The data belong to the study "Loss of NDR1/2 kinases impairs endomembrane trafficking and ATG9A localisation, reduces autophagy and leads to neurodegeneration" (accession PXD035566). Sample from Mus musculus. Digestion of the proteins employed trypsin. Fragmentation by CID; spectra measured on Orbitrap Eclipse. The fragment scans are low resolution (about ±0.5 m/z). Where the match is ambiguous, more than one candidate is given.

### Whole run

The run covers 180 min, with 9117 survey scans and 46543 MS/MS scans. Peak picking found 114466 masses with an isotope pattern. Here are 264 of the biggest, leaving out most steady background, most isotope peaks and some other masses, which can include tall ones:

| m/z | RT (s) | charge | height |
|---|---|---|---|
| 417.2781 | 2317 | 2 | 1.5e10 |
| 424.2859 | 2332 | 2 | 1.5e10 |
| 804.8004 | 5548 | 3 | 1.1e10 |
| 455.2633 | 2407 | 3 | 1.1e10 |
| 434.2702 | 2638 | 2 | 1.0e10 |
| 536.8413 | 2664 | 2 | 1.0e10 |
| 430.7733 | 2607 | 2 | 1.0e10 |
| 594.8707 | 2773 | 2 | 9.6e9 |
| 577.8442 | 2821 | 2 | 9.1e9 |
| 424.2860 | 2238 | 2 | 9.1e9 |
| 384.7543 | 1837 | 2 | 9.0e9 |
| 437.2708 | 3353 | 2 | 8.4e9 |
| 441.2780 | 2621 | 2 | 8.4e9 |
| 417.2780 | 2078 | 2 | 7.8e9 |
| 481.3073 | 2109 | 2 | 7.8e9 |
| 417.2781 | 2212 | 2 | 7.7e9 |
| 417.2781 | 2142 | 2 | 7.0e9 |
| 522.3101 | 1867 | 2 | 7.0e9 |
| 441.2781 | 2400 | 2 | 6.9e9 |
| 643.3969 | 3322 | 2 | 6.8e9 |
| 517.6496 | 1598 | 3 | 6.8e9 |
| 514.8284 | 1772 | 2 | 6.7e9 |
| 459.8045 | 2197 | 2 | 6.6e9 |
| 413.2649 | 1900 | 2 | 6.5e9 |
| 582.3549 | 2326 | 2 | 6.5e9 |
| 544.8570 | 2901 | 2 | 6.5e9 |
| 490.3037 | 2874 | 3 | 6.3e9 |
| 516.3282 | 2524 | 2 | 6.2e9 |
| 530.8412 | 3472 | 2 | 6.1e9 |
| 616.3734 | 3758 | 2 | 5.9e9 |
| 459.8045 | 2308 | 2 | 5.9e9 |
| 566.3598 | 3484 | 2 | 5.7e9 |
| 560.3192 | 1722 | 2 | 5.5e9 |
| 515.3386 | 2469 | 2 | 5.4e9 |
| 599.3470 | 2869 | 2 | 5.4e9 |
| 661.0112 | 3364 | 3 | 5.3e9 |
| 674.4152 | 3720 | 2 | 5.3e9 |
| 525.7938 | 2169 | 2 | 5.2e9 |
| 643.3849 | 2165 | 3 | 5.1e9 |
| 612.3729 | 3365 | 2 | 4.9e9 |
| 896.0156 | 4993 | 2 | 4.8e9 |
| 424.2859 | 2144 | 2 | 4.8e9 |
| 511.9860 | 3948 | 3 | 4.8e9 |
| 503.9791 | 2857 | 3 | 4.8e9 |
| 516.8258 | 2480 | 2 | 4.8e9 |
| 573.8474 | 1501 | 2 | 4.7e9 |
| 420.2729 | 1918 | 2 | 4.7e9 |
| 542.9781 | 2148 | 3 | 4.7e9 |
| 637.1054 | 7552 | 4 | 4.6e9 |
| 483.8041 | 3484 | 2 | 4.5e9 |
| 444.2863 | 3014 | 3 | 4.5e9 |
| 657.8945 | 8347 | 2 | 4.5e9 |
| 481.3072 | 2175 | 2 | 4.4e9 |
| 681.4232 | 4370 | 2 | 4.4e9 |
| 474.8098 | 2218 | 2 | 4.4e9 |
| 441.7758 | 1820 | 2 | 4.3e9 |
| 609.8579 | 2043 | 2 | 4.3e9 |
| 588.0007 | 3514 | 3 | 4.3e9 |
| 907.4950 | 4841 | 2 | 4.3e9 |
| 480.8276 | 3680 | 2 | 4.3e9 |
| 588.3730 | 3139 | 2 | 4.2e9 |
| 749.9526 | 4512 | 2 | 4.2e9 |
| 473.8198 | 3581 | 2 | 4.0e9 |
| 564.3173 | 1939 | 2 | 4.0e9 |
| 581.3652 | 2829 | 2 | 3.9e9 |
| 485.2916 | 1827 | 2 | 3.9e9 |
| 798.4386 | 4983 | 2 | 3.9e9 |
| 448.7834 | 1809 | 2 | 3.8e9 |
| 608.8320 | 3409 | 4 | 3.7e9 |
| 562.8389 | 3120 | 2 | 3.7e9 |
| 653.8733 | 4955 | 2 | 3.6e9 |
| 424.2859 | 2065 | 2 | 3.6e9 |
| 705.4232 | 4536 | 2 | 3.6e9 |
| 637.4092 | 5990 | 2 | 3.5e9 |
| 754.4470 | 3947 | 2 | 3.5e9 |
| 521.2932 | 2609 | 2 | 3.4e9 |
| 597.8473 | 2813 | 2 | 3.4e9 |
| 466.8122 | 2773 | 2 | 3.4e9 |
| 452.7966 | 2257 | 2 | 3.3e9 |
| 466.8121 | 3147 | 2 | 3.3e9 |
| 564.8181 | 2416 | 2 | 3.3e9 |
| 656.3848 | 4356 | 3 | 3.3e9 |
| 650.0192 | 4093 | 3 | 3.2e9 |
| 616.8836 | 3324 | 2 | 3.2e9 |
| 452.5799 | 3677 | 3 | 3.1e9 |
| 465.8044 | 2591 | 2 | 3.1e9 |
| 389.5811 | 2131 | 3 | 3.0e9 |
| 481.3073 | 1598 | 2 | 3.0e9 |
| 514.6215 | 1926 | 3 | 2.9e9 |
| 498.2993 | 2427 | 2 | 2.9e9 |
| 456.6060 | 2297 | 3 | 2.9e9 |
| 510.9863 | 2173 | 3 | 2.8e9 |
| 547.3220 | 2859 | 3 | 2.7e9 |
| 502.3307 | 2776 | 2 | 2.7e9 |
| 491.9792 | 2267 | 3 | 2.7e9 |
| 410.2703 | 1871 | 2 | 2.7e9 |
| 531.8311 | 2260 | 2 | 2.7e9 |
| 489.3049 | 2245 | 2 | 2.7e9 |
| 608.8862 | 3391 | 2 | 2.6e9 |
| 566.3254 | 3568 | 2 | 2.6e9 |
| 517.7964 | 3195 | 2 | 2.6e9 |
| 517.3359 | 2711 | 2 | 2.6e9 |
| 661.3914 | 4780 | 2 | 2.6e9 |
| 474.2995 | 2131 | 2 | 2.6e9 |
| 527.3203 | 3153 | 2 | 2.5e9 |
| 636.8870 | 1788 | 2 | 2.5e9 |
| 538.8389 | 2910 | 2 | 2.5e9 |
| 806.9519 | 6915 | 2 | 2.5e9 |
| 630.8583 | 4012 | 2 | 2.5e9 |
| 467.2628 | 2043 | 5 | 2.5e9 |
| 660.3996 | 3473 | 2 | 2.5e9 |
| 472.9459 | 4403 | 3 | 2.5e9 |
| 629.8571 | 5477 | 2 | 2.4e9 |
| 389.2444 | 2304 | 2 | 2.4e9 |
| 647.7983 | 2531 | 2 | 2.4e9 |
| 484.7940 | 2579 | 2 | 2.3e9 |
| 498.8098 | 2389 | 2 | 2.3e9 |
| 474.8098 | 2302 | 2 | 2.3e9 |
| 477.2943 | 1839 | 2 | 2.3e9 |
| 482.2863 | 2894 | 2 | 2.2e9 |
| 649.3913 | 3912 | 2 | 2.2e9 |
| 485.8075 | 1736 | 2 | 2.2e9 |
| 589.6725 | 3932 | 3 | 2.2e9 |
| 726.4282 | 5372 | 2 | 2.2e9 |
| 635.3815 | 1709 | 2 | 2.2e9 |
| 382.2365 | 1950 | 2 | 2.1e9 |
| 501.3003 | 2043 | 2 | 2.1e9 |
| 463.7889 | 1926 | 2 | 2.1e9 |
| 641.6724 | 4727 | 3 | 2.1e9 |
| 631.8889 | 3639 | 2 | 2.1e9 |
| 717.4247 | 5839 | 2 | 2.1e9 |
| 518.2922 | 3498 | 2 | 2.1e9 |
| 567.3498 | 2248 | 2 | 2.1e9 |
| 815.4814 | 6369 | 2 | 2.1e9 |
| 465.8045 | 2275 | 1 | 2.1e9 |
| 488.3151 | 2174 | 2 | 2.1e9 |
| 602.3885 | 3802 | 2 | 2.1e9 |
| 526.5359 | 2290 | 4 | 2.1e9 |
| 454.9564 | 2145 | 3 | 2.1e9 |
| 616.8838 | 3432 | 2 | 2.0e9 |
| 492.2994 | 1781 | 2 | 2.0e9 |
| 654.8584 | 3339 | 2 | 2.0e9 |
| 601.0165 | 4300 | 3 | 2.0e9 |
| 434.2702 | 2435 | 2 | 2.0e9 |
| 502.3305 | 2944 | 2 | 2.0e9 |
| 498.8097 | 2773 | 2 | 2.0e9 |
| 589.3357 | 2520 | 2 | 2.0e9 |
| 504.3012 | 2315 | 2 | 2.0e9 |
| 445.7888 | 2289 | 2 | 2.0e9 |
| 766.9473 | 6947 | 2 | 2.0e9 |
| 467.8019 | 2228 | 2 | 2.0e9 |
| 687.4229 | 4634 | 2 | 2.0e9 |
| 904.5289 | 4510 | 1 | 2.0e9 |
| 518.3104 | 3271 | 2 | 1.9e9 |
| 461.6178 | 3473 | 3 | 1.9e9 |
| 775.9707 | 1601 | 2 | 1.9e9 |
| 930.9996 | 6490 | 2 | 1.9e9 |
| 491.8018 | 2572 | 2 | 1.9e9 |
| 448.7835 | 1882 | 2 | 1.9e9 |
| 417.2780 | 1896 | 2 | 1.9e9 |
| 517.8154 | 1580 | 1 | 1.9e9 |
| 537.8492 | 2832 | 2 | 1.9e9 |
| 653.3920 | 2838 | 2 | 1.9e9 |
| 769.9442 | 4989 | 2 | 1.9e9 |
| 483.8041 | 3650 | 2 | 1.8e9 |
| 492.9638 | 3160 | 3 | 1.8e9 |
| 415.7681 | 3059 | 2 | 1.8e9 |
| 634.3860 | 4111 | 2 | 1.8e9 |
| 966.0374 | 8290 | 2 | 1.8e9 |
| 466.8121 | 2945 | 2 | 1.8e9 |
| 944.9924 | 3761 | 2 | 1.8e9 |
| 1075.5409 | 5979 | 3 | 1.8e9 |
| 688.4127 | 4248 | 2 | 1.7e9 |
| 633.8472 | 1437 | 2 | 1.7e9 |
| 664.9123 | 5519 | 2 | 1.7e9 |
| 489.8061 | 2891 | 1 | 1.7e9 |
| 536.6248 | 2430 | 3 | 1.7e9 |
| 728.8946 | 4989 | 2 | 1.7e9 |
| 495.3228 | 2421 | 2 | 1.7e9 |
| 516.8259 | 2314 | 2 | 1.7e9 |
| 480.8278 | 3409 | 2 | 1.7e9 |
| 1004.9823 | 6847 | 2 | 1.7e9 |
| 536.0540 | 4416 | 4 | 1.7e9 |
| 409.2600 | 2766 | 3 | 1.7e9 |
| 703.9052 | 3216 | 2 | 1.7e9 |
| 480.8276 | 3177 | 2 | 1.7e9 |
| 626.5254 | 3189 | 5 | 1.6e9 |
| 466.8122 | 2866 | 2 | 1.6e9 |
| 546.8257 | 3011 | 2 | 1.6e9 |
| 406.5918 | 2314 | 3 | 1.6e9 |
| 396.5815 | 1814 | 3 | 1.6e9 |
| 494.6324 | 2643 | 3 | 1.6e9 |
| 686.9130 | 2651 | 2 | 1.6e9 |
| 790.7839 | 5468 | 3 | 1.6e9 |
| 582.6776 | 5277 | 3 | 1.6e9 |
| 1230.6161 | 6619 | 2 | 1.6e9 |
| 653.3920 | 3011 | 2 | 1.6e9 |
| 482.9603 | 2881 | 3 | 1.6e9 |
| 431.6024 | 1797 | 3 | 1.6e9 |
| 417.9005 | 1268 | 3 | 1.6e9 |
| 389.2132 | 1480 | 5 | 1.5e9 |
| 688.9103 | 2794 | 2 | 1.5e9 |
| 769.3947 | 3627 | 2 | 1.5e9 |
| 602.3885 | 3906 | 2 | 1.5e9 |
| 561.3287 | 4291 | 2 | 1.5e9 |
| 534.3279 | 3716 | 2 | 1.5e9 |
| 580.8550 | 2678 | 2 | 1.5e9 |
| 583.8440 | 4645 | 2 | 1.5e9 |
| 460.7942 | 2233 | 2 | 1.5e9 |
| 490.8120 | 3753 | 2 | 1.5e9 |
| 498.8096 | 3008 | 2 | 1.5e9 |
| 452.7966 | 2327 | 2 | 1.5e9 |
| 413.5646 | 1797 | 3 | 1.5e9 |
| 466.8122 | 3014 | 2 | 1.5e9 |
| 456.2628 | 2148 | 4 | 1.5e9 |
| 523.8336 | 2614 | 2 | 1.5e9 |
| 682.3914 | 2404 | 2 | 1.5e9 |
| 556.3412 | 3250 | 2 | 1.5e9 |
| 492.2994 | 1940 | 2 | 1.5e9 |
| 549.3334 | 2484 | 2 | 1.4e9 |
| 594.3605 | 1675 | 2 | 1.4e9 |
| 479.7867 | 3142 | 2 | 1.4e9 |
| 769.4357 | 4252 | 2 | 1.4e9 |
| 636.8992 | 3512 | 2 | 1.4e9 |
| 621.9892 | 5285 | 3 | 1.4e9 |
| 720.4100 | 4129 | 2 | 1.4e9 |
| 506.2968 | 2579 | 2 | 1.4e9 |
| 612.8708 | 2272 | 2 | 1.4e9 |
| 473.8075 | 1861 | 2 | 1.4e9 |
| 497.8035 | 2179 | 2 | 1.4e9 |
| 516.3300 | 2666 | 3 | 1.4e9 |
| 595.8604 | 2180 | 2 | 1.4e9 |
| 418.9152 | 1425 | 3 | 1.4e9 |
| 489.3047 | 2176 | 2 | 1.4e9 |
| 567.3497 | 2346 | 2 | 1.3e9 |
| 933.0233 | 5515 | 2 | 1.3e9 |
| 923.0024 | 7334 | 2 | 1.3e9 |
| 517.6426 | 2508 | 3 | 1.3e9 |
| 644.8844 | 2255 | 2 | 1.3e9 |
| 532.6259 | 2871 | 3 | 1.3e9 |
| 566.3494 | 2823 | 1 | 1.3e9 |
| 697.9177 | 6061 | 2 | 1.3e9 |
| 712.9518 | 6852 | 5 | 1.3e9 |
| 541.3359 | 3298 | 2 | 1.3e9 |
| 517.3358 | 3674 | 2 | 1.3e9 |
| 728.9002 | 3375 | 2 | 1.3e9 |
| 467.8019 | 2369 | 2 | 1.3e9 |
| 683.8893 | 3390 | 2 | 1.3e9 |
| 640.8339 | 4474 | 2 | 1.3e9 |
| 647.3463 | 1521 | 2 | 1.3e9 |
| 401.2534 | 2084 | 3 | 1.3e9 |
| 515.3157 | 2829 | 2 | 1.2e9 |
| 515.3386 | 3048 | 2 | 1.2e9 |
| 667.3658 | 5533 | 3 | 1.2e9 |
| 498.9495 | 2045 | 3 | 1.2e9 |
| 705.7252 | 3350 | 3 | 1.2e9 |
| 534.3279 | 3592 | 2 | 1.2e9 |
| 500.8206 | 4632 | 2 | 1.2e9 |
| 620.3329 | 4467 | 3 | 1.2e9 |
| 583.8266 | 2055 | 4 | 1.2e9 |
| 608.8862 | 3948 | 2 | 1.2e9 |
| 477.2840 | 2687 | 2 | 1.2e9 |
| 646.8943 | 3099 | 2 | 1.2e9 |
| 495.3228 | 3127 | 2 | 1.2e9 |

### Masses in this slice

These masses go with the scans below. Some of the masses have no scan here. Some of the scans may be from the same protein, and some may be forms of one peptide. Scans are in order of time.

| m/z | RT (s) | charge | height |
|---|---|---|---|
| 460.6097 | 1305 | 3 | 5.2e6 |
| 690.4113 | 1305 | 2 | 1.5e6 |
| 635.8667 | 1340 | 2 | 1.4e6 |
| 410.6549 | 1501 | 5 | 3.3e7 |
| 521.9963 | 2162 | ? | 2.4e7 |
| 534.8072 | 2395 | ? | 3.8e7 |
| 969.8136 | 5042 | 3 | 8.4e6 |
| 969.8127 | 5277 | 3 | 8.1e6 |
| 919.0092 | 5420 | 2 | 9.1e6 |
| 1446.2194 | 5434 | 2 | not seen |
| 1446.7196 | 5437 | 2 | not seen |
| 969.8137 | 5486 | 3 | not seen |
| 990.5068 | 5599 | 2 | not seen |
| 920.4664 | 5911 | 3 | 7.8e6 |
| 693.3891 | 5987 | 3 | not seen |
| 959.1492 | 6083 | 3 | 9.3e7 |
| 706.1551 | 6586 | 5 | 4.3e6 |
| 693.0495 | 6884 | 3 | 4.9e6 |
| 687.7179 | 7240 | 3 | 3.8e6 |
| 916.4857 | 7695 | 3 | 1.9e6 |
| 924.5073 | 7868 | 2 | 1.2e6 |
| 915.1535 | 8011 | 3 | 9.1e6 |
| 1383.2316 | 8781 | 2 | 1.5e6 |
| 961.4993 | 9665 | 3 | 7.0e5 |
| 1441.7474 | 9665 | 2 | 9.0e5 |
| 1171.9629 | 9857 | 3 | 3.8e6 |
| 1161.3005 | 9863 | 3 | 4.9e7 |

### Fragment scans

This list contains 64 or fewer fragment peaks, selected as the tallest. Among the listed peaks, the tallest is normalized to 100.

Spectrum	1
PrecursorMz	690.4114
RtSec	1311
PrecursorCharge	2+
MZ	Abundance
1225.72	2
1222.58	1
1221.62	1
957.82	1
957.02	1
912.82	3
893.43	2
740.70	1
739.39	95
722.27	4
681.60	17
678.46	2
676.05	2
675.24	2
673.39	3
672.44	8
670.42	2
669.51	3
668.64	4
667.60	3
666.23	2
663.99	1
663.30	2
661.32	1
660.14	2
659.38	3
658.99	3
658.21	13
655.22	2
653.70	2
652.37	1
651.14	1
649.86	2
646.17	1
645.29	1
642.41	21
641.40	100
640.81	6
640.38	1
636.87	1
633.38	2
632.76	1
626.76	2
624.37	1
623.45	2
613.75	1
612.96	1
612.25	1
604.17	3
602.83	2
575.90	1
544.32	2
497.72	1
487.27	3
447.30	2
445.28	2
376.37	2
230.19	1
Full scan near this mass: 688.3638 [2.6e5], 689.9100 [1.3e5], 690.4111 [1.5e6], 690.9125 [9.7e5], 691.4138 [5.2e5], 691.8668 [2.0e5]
Ranked matches:
#1 [TMT6plex]-TRHDPPAK[TMT6plex] (98%)
Labelled peaks: 487.27 is b2; 544.32 is y3; 623.45 is y4-H2O; 641.40 is y4; 642.41 is y4 13C; 681.60 is precursor-H2O 2+; 722.27 is b4-NH3; 739.39 is b4

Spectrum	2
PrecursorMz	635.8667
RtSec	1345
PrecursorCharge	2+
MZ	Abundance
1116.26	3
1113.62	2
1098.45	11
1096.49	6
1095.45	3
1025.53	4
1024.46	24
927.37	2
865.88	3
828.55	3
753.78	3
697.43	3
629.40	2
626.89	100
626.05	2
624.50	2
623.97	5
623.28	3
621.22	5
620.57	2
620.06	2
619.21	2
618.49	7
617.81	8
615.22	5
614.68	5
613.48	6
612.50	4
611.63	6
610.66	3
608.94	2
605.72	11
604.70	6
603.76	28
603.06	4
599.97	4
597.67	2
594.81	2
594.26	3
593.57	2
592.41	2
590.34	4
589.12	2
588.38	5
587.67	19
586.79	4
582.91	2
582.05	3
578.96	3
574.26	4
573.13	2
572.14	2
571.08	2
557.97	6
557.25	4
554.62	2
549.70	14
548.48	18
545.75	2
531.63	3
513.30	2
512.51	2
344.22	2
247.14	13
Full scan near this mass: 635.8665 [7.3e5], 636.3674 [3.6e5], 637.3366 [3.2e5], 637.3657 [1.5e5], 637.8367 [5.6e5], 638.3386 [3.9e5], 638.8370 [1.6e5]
Ranked matches: none found

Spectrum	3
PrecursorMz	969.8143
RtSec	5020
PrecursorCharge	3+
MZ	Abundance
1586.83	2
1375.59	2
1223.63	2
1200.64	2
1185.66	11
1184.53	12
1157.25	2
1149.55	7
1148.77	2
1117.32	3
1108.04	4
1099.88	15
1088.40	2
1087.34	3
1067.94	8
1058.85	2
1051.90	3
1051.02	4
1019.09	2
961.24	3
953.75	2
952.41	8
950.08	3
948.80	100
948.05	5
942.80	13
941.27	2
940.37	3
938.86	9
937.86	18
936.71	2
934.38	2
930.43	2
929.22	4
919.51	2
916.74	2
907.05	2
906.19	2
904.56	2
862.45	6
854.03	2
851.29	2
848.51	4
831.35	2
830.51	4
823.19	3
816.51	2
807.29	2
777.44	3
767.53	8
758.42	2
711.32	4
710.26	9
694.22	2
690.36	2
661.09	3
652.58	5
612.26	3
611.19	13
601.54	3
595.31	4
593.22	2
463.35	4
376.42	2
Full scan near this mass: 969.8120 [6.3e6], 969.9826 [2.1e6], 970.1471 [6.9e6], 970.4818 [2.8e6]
Ranked matches:
#1 [TMT6plex]-SYDVP[Oxidation]PPPM[Oxidation]EPDHPFYSNISK[TMT6plex] (45%)
Labelled peaks: 463.35 is y2; 595.31 is b3; 694.22 is b4; 710.26 is y10-H2O 2+ or y10-NH3 2+; 767.53 is y11 2+; 777.44 is y5; 862.45 is b13 2+; 940.37 is y6; 941.27 is y6 13C; 1051.02 is y16 2+; 1184.53 is y8; 1185.66 is y8 13C; 1586.83 is b12

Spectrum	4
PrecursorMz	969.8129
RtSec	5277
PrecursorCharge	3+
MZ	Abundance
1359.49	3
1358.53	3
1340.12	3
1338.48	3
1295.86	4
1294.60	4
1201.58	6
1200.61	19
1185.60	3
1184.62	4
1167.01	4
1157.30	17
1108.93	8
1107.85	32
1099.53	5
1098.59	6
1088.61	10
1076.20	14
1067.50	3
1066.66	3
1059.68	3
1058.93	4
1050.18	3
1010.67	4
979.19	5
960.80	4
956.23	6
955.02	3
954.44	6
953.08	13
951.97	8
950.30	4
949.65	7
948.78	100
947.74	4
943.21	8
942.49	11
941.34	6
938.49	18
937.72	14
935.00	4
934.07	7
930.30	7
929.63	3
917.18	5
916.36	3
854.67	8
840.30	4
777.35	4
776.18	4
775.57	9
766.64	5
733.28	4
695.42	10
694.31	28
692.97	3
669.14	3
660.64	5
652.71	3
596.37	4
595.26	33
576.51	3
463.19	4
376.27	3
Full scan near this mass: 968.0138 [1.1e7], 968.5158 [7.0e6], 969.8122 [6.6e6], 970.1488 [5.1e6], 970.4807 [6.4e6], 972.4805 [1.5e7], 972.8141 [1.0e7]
Ranked matches:
#1 [TMT6plex]-SYDVPPPPM[Oxidation]EPDHP[Oxidation]FYSNISK[TMT6plex] (35%)
#2 [TMT6plex]-SYDVPPP[Oxidation]PMEPDHP[Oxidation]FYSNISK[TMT6plex] (15%)
#3 [TMT6plex]-SYDVPPPPM[Oxidation]EPDH[Oxidation]PFYSNISK[TMT6plex] (5%)
#4 [TMT6plex]-SYDVPPPP[Oxidation]MEPDHP[Oxidation]FYSNISK[TMT6plex] (5%)
These differ only in where the modification sits.
Labelled peaks under the best match: 376.27 is y1; 463.19 is y2; 576.51 is y3; 595.26 is b3; 596.37 is b3 13C; 694.31 is b4; 695.42 is b4 13C; 775.57 is y11 2+; 953.08 is y14-H2O 2+; 1010.67 is y15 2+; 1107.85 is y17 2+; 1157.30 is y18 2+; 1200.61 is y8; 1201.58 is y8 13C; 1358.53 is b10; 1359.49 is b10 13C

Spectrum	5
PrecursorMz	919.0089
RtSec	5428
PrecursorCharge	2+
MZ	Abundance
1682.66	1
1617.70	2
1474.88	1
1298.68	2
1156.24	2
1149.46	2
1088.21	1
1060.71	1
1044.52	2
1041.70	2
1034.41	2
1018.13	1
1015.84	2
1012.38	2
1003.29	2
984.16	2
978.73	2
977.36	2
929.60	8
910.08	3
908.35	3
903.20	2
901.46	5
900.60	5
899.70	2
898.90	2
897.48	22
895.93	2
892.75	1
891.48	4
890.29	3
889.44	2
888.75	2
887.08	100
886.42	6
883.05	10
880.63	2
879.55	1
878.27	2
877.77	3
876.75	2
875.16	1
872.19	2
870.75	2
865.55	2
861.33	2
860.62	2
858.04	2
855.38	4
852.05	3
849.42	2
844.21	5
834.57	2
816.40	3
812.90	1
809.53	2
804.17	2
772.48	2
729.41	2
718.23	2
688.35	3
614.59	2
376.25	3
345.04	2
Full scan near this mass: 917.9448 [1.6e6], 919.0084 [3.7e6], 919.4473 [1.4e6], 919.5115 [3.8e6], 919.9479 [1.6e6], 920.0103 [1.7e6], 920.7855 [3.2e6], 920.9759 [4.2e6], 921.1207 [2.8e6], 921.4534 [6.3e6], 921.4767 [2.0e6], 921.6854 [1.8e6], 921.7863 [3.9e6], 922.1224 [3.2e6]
Ranked matches:
#1 [TMT6plex]-DSTM[Oxidation]LDLQAQLK[TMT6plex] (90%)
Labelled peaks: 376.25 is y1; 688.35 is y4; 816.40 is y5; 890.29 is b6-H2O; 908.35 is b6; 910.08 is precursor-H2O 2+; 929.60 is y6; 1003.29 is b7-H2O; 1044.52 is y7; 1149.46 is b8

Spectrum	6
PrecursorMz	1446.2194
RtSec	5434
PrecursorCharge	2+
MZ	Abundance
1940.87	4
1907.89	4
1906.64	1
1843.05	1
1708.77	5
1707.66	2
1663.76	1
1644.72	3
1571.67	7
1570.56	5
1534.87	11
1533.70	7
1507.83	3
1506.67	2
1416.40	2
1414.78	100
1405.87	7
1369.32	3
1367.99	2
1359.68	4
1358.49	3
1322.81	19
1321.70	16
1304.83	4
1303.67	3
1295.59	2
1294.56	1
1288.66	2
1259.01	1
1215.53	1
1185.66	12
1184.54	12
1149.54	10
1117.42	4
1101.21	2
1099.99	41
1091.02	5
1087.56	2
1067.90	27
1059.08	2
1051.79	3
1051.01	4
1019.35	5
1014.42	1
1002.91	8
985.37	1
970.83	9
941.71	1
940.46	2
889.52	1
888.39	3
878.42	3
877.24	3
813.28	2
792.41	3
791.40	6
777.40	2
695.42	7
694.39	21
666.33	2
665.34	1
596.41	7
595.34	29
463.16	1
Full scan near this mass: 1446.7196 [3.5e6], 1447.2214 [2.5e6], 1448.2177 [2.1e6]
Ranked matches:
#1 [TMT6plex]-SYDVPPPPM[Oxidation]EPDHPFYSNISK[TMT6plex] (99%)
Labelled peaks: 595.34 is b3; 596.41 is b3 13C; 694.39 is b4; 695.42 is b4 13C; 777.40 is y5; 791.40 is b5; 792.41 is b5 13C; 888.39 is b6; 889.52 is b6 13C; 940.46 is y6; 1051.01 is y16 2+; 1087.56 is y7; 1099.99 is y17 2+; 1149.54 is y18 2+ or b18-H2O 2+; 1184.54 is y8; 1303.67 is y9-H2O; 1321.70 is y9; 1358.49 is b10; 1533.70 is y11; 1570.56 is b12; 1644.72 is y12-H2O; 1707.66 is b13

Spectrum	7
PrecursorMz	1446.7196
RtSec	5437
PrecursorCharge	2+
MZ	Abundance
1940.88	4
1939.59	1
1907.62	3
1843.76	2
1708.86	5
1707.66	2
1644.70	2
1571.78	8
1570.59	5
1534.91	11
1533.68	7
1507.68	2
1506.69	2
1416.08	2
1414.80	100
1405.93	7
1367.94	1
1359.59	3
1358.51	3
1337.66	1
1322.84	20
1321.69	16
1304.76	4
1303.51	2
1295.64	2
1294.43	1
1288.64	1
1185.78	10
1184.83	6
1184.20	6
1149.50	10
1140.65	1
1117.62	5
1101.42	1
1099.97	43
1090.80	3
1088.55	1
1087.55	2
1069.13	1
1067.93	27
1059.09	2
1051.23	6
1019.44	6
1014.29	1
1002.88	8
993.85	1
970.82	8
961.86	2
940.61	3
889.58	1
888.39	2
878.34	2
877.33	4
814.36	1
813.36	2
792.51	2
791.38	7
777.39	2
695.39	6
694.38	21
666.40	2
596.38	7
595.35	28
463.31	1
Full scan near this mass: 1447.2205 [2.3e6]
Ranked matches:
#1 [TMT6plex]-SYDVPPPPM[Oxidation]EPDHPFYSNISK[TMT6plex] selected as M+1 (90%)
Labelled peaks: 463.31 is y2; 595.35 is b3; 596.38 is b3 13C; 694.38 is b4; 695.39 is b4 13C; 791.38 is b5; 792.51 is b5 13C; 888.39 is b6; 889.58 is b6 13C; 940.61 is y6; 1051.23 is y16 2+; 1087.55 is y7; 1088.55 is y7 13C; 1099.97 is y17 2+; 1149.50 is y18 2+ or b18-H2O 2+; 1184.83 is y8; 1304.76 is y9-NH3; 1321.69 is y9; 1358.51 is b10; 1533.68 is y11; 1570.59 is b12; 1644.70 is y12-H2O; 1707.66 is b13

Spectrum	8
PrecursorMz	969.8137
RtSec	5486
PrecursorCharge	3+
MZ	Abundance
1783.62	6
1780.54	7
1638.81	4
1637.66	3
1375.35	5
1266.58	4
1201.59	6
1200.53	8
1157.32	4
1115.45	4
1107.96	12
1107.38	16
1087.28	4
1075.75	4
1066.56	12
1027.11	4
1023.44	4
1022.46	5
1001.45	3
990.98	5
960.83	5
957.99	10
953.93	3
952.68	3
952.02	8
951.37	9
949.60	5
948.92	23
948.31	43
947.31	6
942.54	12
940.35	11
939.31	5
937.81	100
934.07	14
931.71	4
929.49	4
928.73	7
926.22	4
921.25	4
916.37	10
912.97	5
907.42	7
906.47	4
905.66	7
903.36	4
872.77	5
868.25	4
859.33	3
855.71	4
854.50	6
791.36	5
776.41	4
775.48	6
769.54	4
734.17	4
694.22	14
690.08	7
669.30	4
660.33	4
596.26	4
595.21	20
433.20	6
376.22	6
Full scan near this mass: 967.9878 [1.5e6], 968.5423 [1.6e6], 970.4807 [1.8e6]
Ranked matches: none found

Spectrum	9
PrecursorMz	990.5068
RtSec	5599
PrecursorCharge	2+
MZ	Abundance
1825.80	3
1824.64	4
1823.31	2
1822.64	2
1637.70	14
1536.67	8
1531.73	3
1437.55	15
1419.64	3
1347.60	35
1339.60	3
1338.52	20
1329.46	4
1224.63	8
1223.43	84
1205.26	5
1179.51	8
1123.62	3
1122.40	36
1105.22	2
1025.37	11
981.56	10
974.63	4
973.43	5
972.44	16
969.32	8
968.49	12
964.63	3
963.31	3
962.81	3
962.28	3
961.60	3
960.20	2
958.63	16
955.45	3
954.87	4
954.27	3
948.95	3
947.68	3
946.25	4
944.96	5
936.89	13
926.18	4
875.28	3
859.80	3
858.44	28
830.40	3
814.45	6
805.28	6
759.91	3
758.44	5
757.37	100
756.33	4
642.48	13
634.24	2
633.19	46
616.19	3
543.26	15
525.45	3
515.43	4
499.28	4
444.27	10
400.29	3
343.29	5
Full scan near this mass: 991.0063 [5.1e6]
Ranked matches:
#1 [TMT6plex]-LTVVDTPGYGDAINC[Carbamidomethyl]R (99%)
Labelled peaks: 343.29 is b1; 444.27 is b2; 515.43 is a3; 543.26 is b3; 616.19 is y5-NH3; 633.19 is y5; 634.24 is y5 13C; 642.48 is b4; 757.37 is b5; 758.44 is b5 13C; 805.28 is y7; 830.40 is a6; 858.44 is b6; 955.45 is b7; 968.49 is y8; 969.32 is y8 13C; 981.56 is precursor-H2O 2+; 1025.37 is y9; 1122.40 is y10; 1223.43 is y11; 1224.63 is y11 13C; 1338.52 is y12; 1339.60 is y12 13C; 1347.60 is b11; 1419.64 is y13-H2O; 1437.55 is y13; 1531.73 is b13; 1536.67 is y14; 1637.70 is y15

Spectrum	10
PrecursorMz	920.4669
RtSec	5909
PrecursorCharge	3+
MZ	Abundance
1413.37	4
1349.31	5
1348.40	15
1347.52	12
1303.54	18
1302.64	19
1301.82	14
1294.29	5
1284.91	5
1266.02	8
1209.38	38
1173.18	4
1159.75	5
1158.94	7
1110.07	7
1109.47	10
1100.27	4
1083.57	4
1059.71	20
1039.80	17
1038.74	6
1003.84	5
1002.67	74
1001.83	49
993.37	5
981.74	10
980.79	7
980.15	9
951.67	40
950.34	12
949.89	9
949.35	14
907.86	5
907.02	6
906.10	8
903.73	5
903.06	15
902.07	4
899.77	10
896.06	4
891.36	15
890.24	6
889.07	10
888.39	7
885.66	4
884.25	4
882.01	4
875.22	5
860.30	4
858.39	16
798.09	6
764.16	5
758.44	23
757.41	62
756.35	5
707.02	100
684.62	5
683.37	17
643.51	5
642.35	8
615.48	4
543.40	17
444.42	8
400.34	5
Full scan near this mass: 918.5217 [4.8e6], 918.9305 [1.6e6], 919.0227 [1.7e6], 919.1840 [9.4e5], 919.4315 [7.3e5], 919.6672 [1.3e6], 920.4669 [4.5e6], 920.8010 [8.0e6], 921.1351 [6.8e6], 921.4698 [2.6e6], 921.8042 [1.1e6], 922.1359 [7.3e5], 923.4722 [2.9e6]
Compared with scan 9, this peptide measures about 779.38 Da heavier. The peaks in common include scan 9's b2, b3, b4, b5, b6 and b11.
Ranked matches:
#1 [TMT6plex]-LTVVDTPGYGDAINC[Carbamidomethyl]RDC[Carbamidomethyl]FK[TMT6plex] (99%)
Labelled peaks: 444.42 is b2; 543.40 is b3; 642.35 is b4; 683.37 is y3; 707.02 is y9 2+ or y16 3+; 757.41 is b5; 758.44 is b5 13C; 858.39 is b6; 903.06 is y13 2+; 951.67 is y14 2+; 981.74 is b16 2+; 1001.83 is y15 2+; 1059.71 is y16 2+; 1109.47 is y17 2+; 1209.38 is y19 2+; 1347.52 is b11

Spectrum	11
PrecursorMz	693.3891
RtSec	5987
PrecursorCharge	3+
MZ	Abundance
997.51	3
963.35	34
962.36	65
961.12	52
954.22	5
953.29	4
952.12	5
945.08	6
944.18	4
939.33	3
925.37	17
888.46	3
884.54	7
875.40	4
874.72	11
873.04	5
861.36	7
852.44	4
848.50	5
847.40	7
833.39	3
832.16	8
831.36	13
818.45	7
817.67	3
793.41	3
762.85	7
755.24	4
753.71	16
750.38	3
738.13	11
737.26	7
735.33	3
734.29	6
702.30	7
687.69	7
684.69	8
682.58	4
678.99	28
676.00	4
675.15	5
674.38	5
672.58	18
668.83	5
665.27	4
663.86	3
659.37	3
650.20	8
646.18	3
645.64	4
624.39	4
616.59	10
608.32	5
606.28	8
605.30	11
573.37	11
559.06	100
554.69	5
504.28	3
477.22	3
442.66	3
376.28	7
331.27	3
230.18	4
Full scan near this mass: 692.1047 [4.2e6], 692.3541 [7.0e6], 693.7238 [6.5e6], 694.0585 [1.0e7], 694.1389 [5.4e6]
Ranked matches:
#1 [TMT6plex]-TLEEMELRIETQK[TMT6plex] (99%)
Labelled peaks: 331.27 is b1; 376.28 is y1; 504.28 is y2; 559.06 is y7 2+; 573.37 is b3; 605.30 is y3; 616.59 is b8 2+; 672.58 is b9 2+; 702.30 is b4; 734.29 is y4; 735.33 is y4 13C; 753.71 is y10 2+; 847.40 is y5; 848.50 is y5 13C; 874.72 is y12 2+; 962.36 is b6; 963.35 is b6 13C

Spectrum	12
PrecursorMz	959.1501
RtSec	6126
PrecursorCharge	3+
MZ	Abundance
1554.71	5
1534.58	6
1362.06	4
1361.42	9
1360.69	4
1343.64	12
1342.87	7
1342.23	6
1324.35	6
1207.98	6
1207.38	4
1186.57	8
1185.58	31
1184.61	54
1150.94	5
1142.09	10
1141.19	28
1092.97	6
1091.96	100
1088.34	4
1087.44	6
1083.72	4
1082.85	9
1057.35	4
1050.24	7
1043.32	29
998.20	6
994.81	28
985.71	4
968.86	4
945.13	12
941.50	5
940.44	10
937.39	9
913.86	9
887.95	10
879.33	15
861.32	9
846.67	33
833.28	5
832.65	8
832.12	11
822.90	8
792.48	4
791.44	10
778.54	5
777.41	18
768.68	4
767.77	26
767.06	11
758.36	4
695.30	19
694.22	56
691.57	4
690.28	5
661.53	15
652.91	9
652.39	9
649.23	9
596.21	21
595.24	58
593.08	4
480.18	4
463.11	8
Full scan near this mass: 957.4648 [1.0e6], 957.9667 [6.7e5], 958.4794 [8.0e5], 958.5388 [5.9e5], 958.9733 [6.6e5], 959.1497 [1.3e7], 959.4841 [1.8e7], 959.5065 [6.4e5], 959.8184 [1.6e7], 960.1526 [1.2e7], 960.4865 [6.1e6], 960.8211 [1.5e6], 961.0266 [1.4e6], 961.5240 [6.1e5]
Relative to scan 6, the neutral mass is about 16.00 Da lighter. Recurring here: scan 6's b3, b4, b5, y5, y6, y7 and y8. Moved by the same mass, divided by the ion's charge: that scan's b12 to 1554.71, y16 2+ to 1043.32, y17 2+ to 1091.96.
Ranked matches:
#1 [TMT6plex]-SYDVPPPPMEPDHPFYSNISK[TMT6plex] (99%)
Labelled peaks: 480.18 is b2; 595.24 is b3; 596.21 is b3 13C; 661.53 is y9 2+; 694.22 is b4; 695.30 is b4 13C; 758.36 is y11-H2O 2+; 767.77 is y11 2+; 777.41 is y5; 778.54 is y5 13C; 791.44 is b5; 792.48 is b5 13C; 822.90 is y12-H2O 2+; 832.12 is y12 2+; 846.67 is b13 2+; 937.39 is y14-NH3 2+ or y14-H2O 2+; 940.44 is y6; 941.50 is y6 13C; 994.81 is y15 2+; 1043.32 is y16 2+; 1050.24 is b16 2+; 1087.44 is y7; 1088.34 is y7 13C; 1091.96 is y17 2+; 1141.19 is y18 2+; 1150.94 is b18 2+; 1184.61 is y8; 1185.58 is y8 13C; 1554.71 is b12

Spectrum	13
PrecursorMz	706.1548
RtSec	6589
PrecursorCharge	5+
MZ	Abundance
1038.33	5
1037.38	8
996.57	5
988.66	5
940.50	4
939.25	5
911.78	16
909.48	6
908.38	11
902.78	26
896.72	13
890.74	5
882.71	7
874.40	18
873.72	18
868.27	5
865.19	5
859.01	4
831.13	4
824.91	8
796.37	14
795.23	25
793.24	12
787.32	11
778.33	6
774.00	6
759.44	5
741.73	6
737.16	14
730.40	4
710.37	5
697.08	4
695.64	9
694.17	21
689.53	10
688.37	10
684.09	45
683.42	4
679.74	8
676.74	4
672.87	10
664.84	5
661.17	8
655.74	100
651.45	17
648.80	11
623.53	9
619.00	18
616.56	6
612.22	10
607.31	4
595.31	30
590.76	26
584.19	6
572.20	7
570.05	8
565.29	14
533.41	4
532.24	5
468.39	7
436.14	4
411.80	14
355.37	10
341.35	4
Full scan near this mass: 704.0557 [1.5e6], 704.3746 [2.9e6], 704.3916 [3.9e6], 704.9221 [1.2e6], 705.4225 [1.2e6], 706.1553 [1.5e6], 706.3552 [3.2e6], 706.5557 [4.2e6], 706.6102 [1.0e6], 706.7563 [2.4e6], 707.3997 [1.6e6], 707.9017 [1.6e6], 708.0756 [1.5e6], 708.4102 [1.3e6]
Ranked matches:
#1 [TMT6plex]-DLNHLLQQESGNRGAEHFTIELTEENFR (99%)
Labelled peaks: 355.37 is b4 2+; 411.80 is b5 2+; 436.14 is y3; 565.29 is y4; 572.20 is b3; 688.37 is y17 3+; 694.17 is y5; 793.24 is b19 3+; 795.23 is y6; 796.37 is y6 13C; 908.38 is y7; 909.48 is y7 13C; 996.57 is b16 2+; 1037.38 is y8; 1038.33 is y8 13C

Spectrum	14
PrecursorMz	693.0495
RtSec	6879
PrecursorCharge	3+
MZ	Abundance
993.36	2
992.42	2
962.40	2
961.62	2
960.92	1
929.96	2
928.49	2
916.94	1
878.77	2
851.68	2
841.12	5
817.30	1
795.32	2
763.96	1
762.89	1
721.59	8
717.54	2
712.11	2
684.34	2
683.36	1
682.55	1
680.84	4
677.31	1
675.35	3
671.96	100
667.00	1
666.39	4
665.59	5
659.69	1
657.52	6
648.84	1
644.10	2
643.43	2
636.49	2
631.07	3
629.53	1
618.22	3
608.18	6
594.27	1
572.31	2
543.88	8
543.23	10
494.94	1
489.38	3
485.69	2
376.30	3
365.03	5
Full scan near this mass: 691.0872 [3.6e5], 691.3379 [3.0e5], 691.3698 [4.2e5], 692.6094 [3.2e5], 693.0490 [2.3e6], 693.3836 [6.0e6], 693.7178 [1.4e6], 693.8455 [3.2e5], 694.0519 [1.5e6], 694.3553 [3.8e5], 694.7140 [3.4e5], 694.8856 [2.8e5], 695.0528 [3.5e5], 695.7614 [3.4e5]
Ranked matches:
#1 [TMT6plex]-NIRDLEDEVQM[Oxidation]LK[TMT6plex] (99%)
Labelled peaks: 376.30 is y1; 489.38 is y2; 543.23 is b7 2+; 608.18 is b8 2+; 636.49 is y3; 657.52 is b9 2+; 675.35 is y9 2+; 721.59 is b10 2+; 992.42 is y6; 993.36 is y6 13C

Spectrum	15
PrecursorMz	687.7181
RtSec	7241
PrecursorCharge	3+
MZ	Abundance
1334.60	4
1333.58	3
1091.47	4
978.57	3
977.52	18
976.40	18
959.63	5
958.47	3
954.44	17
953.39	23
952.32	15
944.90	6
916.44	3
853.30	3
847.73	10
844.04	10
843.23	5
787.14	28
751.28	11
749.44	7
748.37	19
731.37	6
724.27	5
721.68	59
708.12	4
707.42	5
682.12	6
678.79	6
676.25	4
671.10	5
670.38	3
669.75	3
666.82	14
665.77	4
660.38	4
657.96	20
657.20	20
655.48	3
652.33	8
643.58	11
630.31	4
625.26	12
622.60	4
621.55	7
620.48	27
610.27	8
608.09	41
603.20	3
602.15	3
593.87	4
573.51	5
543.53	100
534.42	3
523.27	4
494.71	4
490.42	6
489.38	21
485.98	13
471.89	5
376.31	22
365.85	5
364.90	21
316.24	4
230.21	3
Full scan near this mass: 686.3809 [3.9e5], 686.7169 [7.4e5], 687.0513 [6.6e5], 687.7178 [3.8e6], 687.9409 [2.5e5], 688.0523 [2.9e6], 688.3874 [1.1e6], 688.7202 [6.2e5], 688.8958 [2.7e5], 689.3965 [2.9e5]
Relative to scan 14, this peptide measures about 15.99 Da lighter. Recurring here: scan 14's b7 2+, b8 2+, b9 2+, b10 2+, y1 and y2. Moved by the same mass: scan 14's y3 to 620.48, y6 to 976.40.
Ranked matches:
#1 [TMT6plex]-NIRDLEDEVQMLK[TMT6plex] (99%)
Labelled peaks: 316.24 is a1; 364.90 is b4 2+; 376.31 is y1; 485.98 is b6 2+; 489.38 is y2; 490.42 is y2 13C; 543.53 is b7 2+; 608.09 is b8 2+; 620.48 is y3; 621.55 is y3 13C; 657.20 is b9 2+; 721.68 is b10 2+; 748.37 is y4; 749.44 is y4 13C; 787.14 is b11 2+; 847.73 is y5; 976.40 is y6

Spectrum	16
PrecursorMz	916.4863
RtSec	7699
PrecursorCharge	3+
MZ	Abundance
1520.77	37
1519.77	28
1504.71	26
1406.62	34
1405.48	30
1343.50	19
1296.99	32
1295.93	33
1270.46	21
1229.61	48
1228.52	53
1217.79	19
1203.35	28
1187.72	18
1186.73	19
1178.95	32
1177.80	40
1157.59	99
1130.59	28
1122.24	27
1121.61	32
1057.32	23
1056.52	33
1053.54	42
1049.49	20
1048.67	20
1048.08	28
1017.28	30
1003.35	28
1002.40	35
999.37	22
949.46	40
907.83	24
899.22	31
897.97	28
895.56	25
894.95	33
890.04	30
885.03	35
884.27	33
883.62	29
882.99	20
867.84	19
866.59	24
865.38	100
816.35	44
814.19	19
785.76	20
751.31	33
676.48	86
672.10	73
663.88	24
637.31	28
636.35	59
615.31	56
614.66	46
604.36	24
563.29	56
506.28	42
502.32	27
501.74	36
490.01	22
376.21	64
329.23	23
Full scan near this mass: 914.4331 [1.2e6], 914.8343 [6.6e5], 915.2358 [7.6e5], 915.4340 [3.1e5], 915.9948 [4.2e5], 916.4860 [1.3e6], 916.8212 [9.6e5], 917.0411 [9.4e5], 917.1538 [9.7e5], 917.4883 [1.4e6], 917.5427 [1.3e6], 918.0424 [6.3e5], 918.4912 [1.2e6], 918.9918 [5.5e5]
Ranked matches:
#1 [TMT6plex]-LYPW[Trp->Kynurenin]GVVEVENPEHNDFLK[TMT6plex] (85%)
Labelled peaks: 376.21 is y1; 501.74 is y6 2+; 506.28 is b2; 636.35 is y3; 637.31 is y3 13C; 672.10 is y9 2+; 751.31 is y4; 785.76 is y11 2+; 865.38 is y5; 949.46 is b6 or y14 2+; 999.37 is b15 2+; 1002.40 is y6; 1003.35 is y6 13C; 1048.67 is b7; 1056.52 is b16 2+; 1121.61 is y17 2+; 1186.73 is b18 2+; 1203.35 is y18 2+; 1228.52 is y8; 1229.61 is y8 13C; 1519.77 is b11

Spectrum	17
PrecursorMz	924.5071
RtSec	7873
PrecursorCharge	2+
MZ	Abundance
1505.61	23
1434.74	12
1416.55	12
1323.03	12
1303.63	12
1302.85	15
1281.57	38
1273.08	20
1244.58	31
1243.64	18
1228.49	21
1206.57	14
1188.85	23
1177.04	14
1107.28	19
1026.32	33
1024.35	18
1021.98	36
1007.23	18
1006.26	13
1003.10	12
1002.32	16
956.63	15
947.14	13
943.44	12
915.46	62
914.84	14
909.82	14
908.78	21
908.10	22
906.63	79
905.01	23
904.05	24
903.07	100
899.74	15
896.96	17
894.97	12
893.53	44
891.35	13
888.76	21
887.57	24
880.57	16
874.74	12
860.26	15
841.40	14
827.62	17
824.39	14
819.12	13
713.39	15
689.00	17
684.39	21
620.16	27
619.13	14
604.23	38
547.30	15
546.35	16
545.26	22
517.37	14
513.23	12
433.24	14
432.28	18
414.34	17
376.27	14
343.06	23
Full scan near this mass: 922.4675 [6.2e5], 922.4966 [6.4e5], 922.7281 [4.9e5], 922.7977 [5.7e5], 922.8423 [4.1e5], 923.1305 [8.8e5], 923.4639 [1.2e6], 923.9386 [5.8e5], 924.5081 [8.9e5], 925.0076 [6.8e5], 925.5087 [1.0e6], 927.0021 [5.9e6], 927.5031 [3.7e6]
Ranked matches:
#1 [TMT6plex]-IIEAFMSQGEHK[TMT6plex] (90%)
Labelled peaks: 343.06 is b1; 376.27 is y1; 513.23 is y2; 915.46 is precursor-H2O 2+; 1206.57 is b9; 1505.61 is y11

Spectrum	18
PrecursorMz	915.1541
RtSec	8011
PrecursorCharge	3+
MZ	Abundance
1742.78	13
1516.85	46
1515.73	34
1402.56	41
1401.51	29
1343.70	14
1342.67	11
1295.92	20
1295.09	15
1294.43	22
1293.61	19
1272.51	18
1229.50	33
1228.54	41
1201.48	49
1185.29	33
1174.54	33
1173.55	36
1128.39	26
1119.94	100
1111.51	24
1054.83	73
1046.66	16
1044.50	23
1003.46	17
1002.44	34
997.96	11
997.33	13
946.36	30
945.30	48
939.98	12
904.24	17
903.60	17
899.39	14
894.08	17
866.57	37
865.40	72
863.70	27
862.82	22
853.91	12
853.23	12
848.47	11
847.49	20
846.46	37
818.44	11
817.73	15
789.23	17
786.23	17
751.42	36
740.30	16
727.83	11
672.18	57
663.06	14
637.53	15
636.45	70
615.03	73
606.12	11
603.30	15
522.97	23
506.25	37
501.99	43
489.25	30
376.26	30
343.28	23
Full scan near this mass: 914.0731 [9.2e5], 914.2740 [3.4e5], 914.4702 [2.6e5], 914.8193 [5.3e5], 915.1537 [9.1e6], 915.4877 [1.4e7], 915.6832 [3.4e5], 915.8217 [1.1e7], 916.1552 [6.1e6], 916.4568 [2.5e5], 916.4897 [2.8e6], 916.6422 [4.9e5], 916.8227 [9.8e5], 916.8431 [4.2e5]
Compared with scan 16, this peptide measures about 4.00 Da lighter. Recurring here: that scan's y3, y4, y5, y6, y6 2+, y8, y9 2+ and y11 2+. Shifted by that mass, divided by the ion's charge: that scan's b7 to 1044.50, b11 to 1515.73, b15 2+ to 997.33, b16 2+ to 1054.83, y17 2+ to 1119.94.
Ranked matches:
#1 [TMT6plex]-LYPWGVVEVENPEHNDFLK[TMT6plex] (99%)
Labelled peaks: 343.28 is b1; 376.26 is y1; 489.25 is y2; 501.99 is y6 2+; 506.25 is b2; 522.97 is b7 2+; 603.30 is b3; 615.03 is y8 2+; 636.45 is y3; 637.53 is y3 13C; 672.18 is y9 2+; 727.83 is y10-NH3 2+ or y10-H2O 2+; 751.42 is y4; 786.23 is y11 2+; 789.23 is b4; 818.44 is a5; 846.46 is b5; 847.49 is b5 13C; 865.40 is y5; 866.57 is y5 13C; 939.98 is b14 2+; 997.33 is b15 2+; 1002.44 is y6; 1003.46 is y6 13C; 1044.50 is b7; 1054.83 is b16 2+; 1119.94 is y17 2+; 1128.39 is b17 2+; 1173.55 is b8; 1201.48 is y18 2+; 1228.54 is y8; 1229.50 is y8 13C; 1272.51 is b9; 1342.67 is y9; 1515.73 is b11

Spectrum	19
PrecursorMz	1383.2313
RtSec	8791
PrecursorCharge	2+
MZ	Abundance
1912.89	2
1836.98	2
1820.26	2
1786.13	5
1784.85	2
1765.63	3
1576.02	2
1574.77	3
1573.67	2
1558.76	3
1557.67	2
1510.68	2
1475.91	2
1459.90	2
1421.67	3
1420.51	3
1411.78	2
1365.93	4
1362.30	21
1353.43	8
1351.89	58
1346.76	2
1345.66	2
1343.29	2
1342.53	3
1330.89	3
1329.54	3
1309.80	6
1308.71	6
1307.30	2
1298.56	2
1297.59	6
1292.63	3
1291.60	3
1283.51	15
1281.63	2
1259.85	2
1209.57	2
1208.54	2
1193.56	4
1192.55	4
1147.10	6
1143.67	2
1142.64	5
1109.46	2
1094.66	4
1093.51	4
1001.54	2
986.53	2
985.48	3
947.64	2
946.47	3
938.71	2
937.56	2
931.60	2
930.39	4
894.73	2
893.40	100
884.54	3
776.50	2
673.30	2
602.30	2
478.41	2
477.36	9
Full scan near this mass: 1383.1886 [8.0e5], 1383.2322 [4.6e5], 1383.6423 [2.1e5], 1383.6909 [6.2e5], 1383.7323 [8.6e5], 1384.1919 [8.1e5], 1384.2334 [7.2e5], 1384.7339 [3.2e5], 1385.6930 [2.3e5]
Ranked matches: none found

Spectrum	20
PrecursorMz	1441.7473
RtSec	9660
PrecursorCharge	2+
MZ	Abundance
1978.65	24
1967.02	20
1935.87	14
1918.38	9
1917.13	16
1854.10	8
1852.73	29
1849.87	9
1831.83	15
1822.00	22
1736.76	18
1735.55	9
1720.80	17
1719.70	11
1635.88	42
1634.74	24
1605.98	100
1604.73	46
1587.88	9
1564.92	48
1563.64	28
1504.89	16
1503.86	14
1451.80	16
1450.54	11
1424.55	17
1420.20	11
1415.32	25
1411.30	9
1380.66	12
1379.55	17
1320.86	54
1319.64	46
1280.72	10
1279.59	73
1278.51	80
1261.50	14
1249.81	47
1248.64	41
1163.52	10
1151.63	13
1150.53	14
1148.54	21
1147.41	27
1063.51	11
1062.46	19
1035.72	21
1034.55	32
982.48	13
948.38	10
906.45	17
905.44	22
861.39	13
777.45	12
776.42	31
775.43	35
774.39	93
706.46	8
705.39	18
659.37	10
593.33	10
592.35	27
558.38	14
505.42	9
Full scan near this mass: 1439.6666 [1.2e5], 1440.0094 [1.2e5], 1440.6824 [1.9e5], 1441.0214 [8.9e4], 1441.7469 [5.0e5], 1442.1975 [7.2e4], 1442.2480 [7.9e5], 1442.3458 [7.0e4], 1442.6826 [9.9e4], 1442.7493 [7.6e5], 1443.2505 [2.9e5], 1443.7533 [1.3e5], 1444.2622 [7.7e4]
Ranked matches:
#1 [TMT6plex]-SLQTDSSNTDTALATLEEALSEK[TMT6plex] (99%)
Labelled peaks: 558.38 is b3; 592.35 is y3; 593.33 is y3 13C; 659.37 is b4; 705.39 is y4; 706.46 is y4 13C; 774.39 is b5; 775.43 is b5 13C; 776.42 is y5; 777.45 is y5 13C; 861.39 is b6; 905.44 is y6; 948.38 is b7; 1034.55 is y7; 1035.72 is y7 13C; 1062.46 is b8; 1063.51 is b8 13C; 1163.52 is b9; 1248.64 is y9; 1261.50 is b10-NH3; 1278.51 is b10; 1279.59 is b10 13C; 1319.64 is y10; 1379.55 is b11; 1380.66 is b11 13C; 1450.54 is b12; 1503.86 is y12; 1504.89 is y12 13C; 1563.64 is b13; 1587.88 is y13-NH3; 1604.73 is y13; 1634.74 is b14; 1831.83 is b16-NH3

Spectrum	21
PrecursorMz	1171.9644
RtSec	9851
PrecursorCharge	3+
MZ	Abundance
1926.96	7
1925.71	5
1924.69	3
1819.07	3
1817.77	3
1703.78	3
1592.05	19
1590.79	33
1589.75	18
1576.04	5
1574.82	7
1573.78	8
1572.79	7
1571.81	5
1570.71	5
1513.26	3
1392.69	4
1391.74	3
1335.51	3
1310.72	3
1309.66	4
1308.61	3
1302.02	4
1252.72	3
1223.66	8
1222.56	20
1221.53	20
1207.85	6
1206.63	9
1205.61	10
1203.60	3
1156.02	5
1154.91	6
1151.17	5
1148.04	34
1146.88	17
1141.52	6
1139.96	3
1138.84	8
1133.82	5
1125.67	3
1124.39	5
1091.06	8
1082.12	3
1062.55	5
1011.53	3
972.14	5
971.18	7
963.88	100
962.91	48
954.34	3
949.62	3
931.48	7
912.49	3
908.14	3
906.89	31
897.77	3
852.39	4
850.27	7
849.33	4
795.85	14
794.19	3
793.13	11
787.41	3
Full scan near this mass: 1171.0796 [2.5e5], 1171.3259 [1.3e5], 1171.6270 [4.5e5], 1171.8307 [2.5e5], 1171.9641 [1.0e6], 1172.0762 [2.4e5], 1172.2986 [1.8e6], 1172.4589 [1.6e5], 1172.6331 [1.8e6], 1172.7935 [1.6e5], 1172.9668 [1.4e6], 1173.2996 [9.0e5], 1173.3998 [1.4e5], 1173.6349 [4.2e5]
Ranked matches:
#1 [TMT6plex]-HLEGLSEEAIM[Oxidation]ELNLPTGIP[Oxidation]IVYELDK[TMT6plex] (45%)
Labelled peaks: 793.13 is b12 2+; 795.85 is y12 2+; 906.89 is b14 2+; 962.91 is b15 2+; 1011.53 is b16 2+; 1091.06 is b18 2+; 1146.88 is b19 2+; 1221.53 is y8; 1308.61 is b10; 1309.66 is b22 2+; 1391.74 is y10; 1589.75 is y12

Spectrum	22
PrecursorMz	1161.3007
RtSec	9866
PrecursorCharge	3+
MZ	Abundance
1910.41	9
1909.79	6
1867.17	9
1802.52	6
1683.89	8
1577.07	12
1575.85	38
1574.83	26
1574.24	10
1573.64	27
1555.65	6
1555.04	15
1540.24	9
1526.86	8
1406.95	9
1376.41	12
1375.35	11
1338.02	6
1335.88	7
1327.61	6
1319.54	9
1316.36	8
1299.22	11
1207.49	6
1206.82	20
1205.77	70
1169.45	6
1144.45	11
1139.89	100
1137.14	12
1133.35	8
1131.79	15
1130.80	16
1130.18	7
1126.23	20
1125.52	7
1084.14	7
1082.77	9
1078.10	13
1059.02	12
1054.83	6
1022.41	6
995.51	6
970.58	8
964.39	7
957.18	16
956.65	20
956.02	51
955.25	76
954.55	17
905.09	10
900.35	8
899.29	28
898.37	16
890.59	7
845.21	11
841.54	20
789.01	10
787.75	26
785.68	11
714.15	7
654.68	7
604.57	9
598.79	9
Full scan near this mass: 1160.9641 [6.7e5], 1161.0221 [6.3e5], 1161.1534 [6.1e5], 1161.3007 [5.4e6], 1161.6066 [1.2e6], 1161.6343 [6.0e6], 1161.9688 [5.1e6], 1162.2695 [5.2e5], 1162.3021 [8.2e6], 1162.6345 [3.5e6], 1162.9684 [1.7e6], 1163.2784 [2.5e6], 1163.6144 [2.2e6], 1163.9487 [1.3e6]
Ranked matches:
#1 [TMT6plex]-HLEGLSEEAIMELNLPTGIPIVYELDK[TMT6plex] (90%)
Labelled peaks: 598.79 is b9 2+; 604.57 is y3; 787.75 is y12 2+; 841.54 is b13 2+; 898.37 is b14 2+; 955.25 is b15 2+; 1022.41 is y16 2+; 1082.77 is b18 2+; 1130.18 is b19-H2O 2+; 1144.45 is y18 2+; 1205.77 is y8; 1206.82 is y8 13C; 1375.35 is b23 2+

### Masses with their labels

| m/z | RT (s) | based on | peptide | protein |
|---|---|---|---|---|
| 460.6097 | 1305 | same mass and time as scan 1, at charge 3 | [TMT6plex]-TRHDPPAK[TMT6plex] | Mrps26 |
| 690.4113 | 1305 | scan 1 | [TMT6plex]-TRHDPPAK[TMT6plex] | Mrps26 |
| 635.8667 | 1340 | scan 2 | unknown | - |
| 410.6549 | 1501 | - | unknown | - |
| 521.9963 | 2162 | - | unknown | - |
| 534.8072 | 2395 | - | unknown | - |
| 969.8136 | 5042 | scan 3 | [TMT6plex]-SYDVP[Oxidation]PPPM[Oxidation]EPDHPFYSNISK[TMT6plex] (only a guess) | Pgam1, if the peptide is right |
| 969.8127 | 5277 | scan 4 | [TMT6plex]-SYDVPPPPM[Oxidation]EPDHP[Oxidation]FYSNISK[TMT6plex] (only a guess) | Pgam1, if the peptide is right |
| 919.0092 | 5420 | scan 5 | [TMT6plex]-DSTM[Oxidation]LDLQAQLK[TMT6plex] | Erc2 |
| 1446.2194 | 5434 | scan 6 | [TMT6plex]-SYDVPPPPM[Oxidation]EPDHPFYSNISK[TMT6plex] | Pgam1 |
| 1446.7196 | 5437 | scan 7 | [TMT6plex]-SYDVPPPPM[Oxidation]EPDHPFYSNISK[TMT6plex] selected as M+1 | Pgam1 |
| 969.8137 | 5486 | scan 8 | unknown | - |
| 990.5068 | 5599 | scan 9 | [TMT6plex]-LTVVDTPGYGDAINC[Carbamidomethyl]R | Septin2 |
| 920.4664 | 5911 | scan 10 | [TMT6plex]-LTVVDTPGYGDAINC[Carbamidomethyl]RDC[Carbamidomethyl]FK[TMT6plex] | Septin2 |
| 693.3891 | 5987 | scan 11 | [TMT6plex]-TLEEMELRIETQK[TMT6plex] | Erc2 (or a close relative) |
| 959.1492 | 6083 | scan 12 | [TMT6plex]-SYDVPPPPMEPDHPFYSNISK[TMT6plex] | Pgam1 |
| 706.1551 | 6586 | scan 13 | [TMT6plex]-DLNHLLQQESGNRGAEHFTIELTEENFR | Erc2 |
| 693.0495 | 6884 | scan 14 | [TMT6plex]-NIRDLEDEVQM[Oxidation]LK[TMT6plex] | Erc2 |
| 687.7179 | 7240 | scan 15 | [TMT6plex]-NIRDLEDEVQMLK[TMT6plex] | Erc2 |
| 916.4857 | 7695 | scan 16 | [TMT6plex]-LYPW[Trp->Kynurenin]GVVEVENPEHNDFLK[TMT6plex] | Septin2 |
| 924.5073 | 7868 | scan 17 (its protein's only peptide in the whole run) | [TMT6plex]-IIEAFMSQGEHK[TMT6plex] | Ahctf1 (rests on one peptide) |
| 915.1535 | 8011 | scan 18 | [TMT6plex]-LYPWGVVEVENPEHNDFLK[TMT6plex] | Septin2 |
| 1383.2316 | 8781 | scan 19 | unknown | - |
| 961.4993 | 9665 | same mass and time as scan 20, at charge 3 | [TMT6plex]-SLQTDSSNTDTALATLEEALSEK[TMT6plex] | Erc2 |
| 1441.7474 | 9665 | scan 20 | [TMT6plex]-SLQTDSSNTDTALATLEEALSEK[TMT6plex] | Erc2 |
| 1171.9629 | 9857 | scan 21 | [TMT6plex]-HLEGLSEEAIM[Oxidation]ELNLPTGIP[Oxidation]IVYELDK[TMT6plex] (only a guess) | Pgam1, if the peptide is right |
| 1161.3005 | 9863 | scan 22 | [TMT6plex]-HLEGLSEEAIMELNLPTGIPIVYELDK[TMT6plex] | Pgam1 |

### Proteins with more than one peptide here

- Scans 5, 11, 13, 14, 15 and 20: 5 peptides of ERC protein 2 (Erc2, Q6PH08). These scans cover residues 144-155, 237-264, 283-295, 393-405 and 571-593 of its 957 residues. 1 of the peptides could also come from a close relative.
- Scans 6, 7, 12 and 22: 2 peptides of Phosphoglycerate mutase 1 (Pgam1, Q9DBJ1). These scans cover residues 118-138 and 196-222 of its 254 residues. Scans 3, 4 and 21 may belong here too.
- Scans 9, 10, 16 and 18: 3 peptides of Septin-2 (Septin2, P42208). These scans cover residues 97-116 and 257-275 of its 361 residues.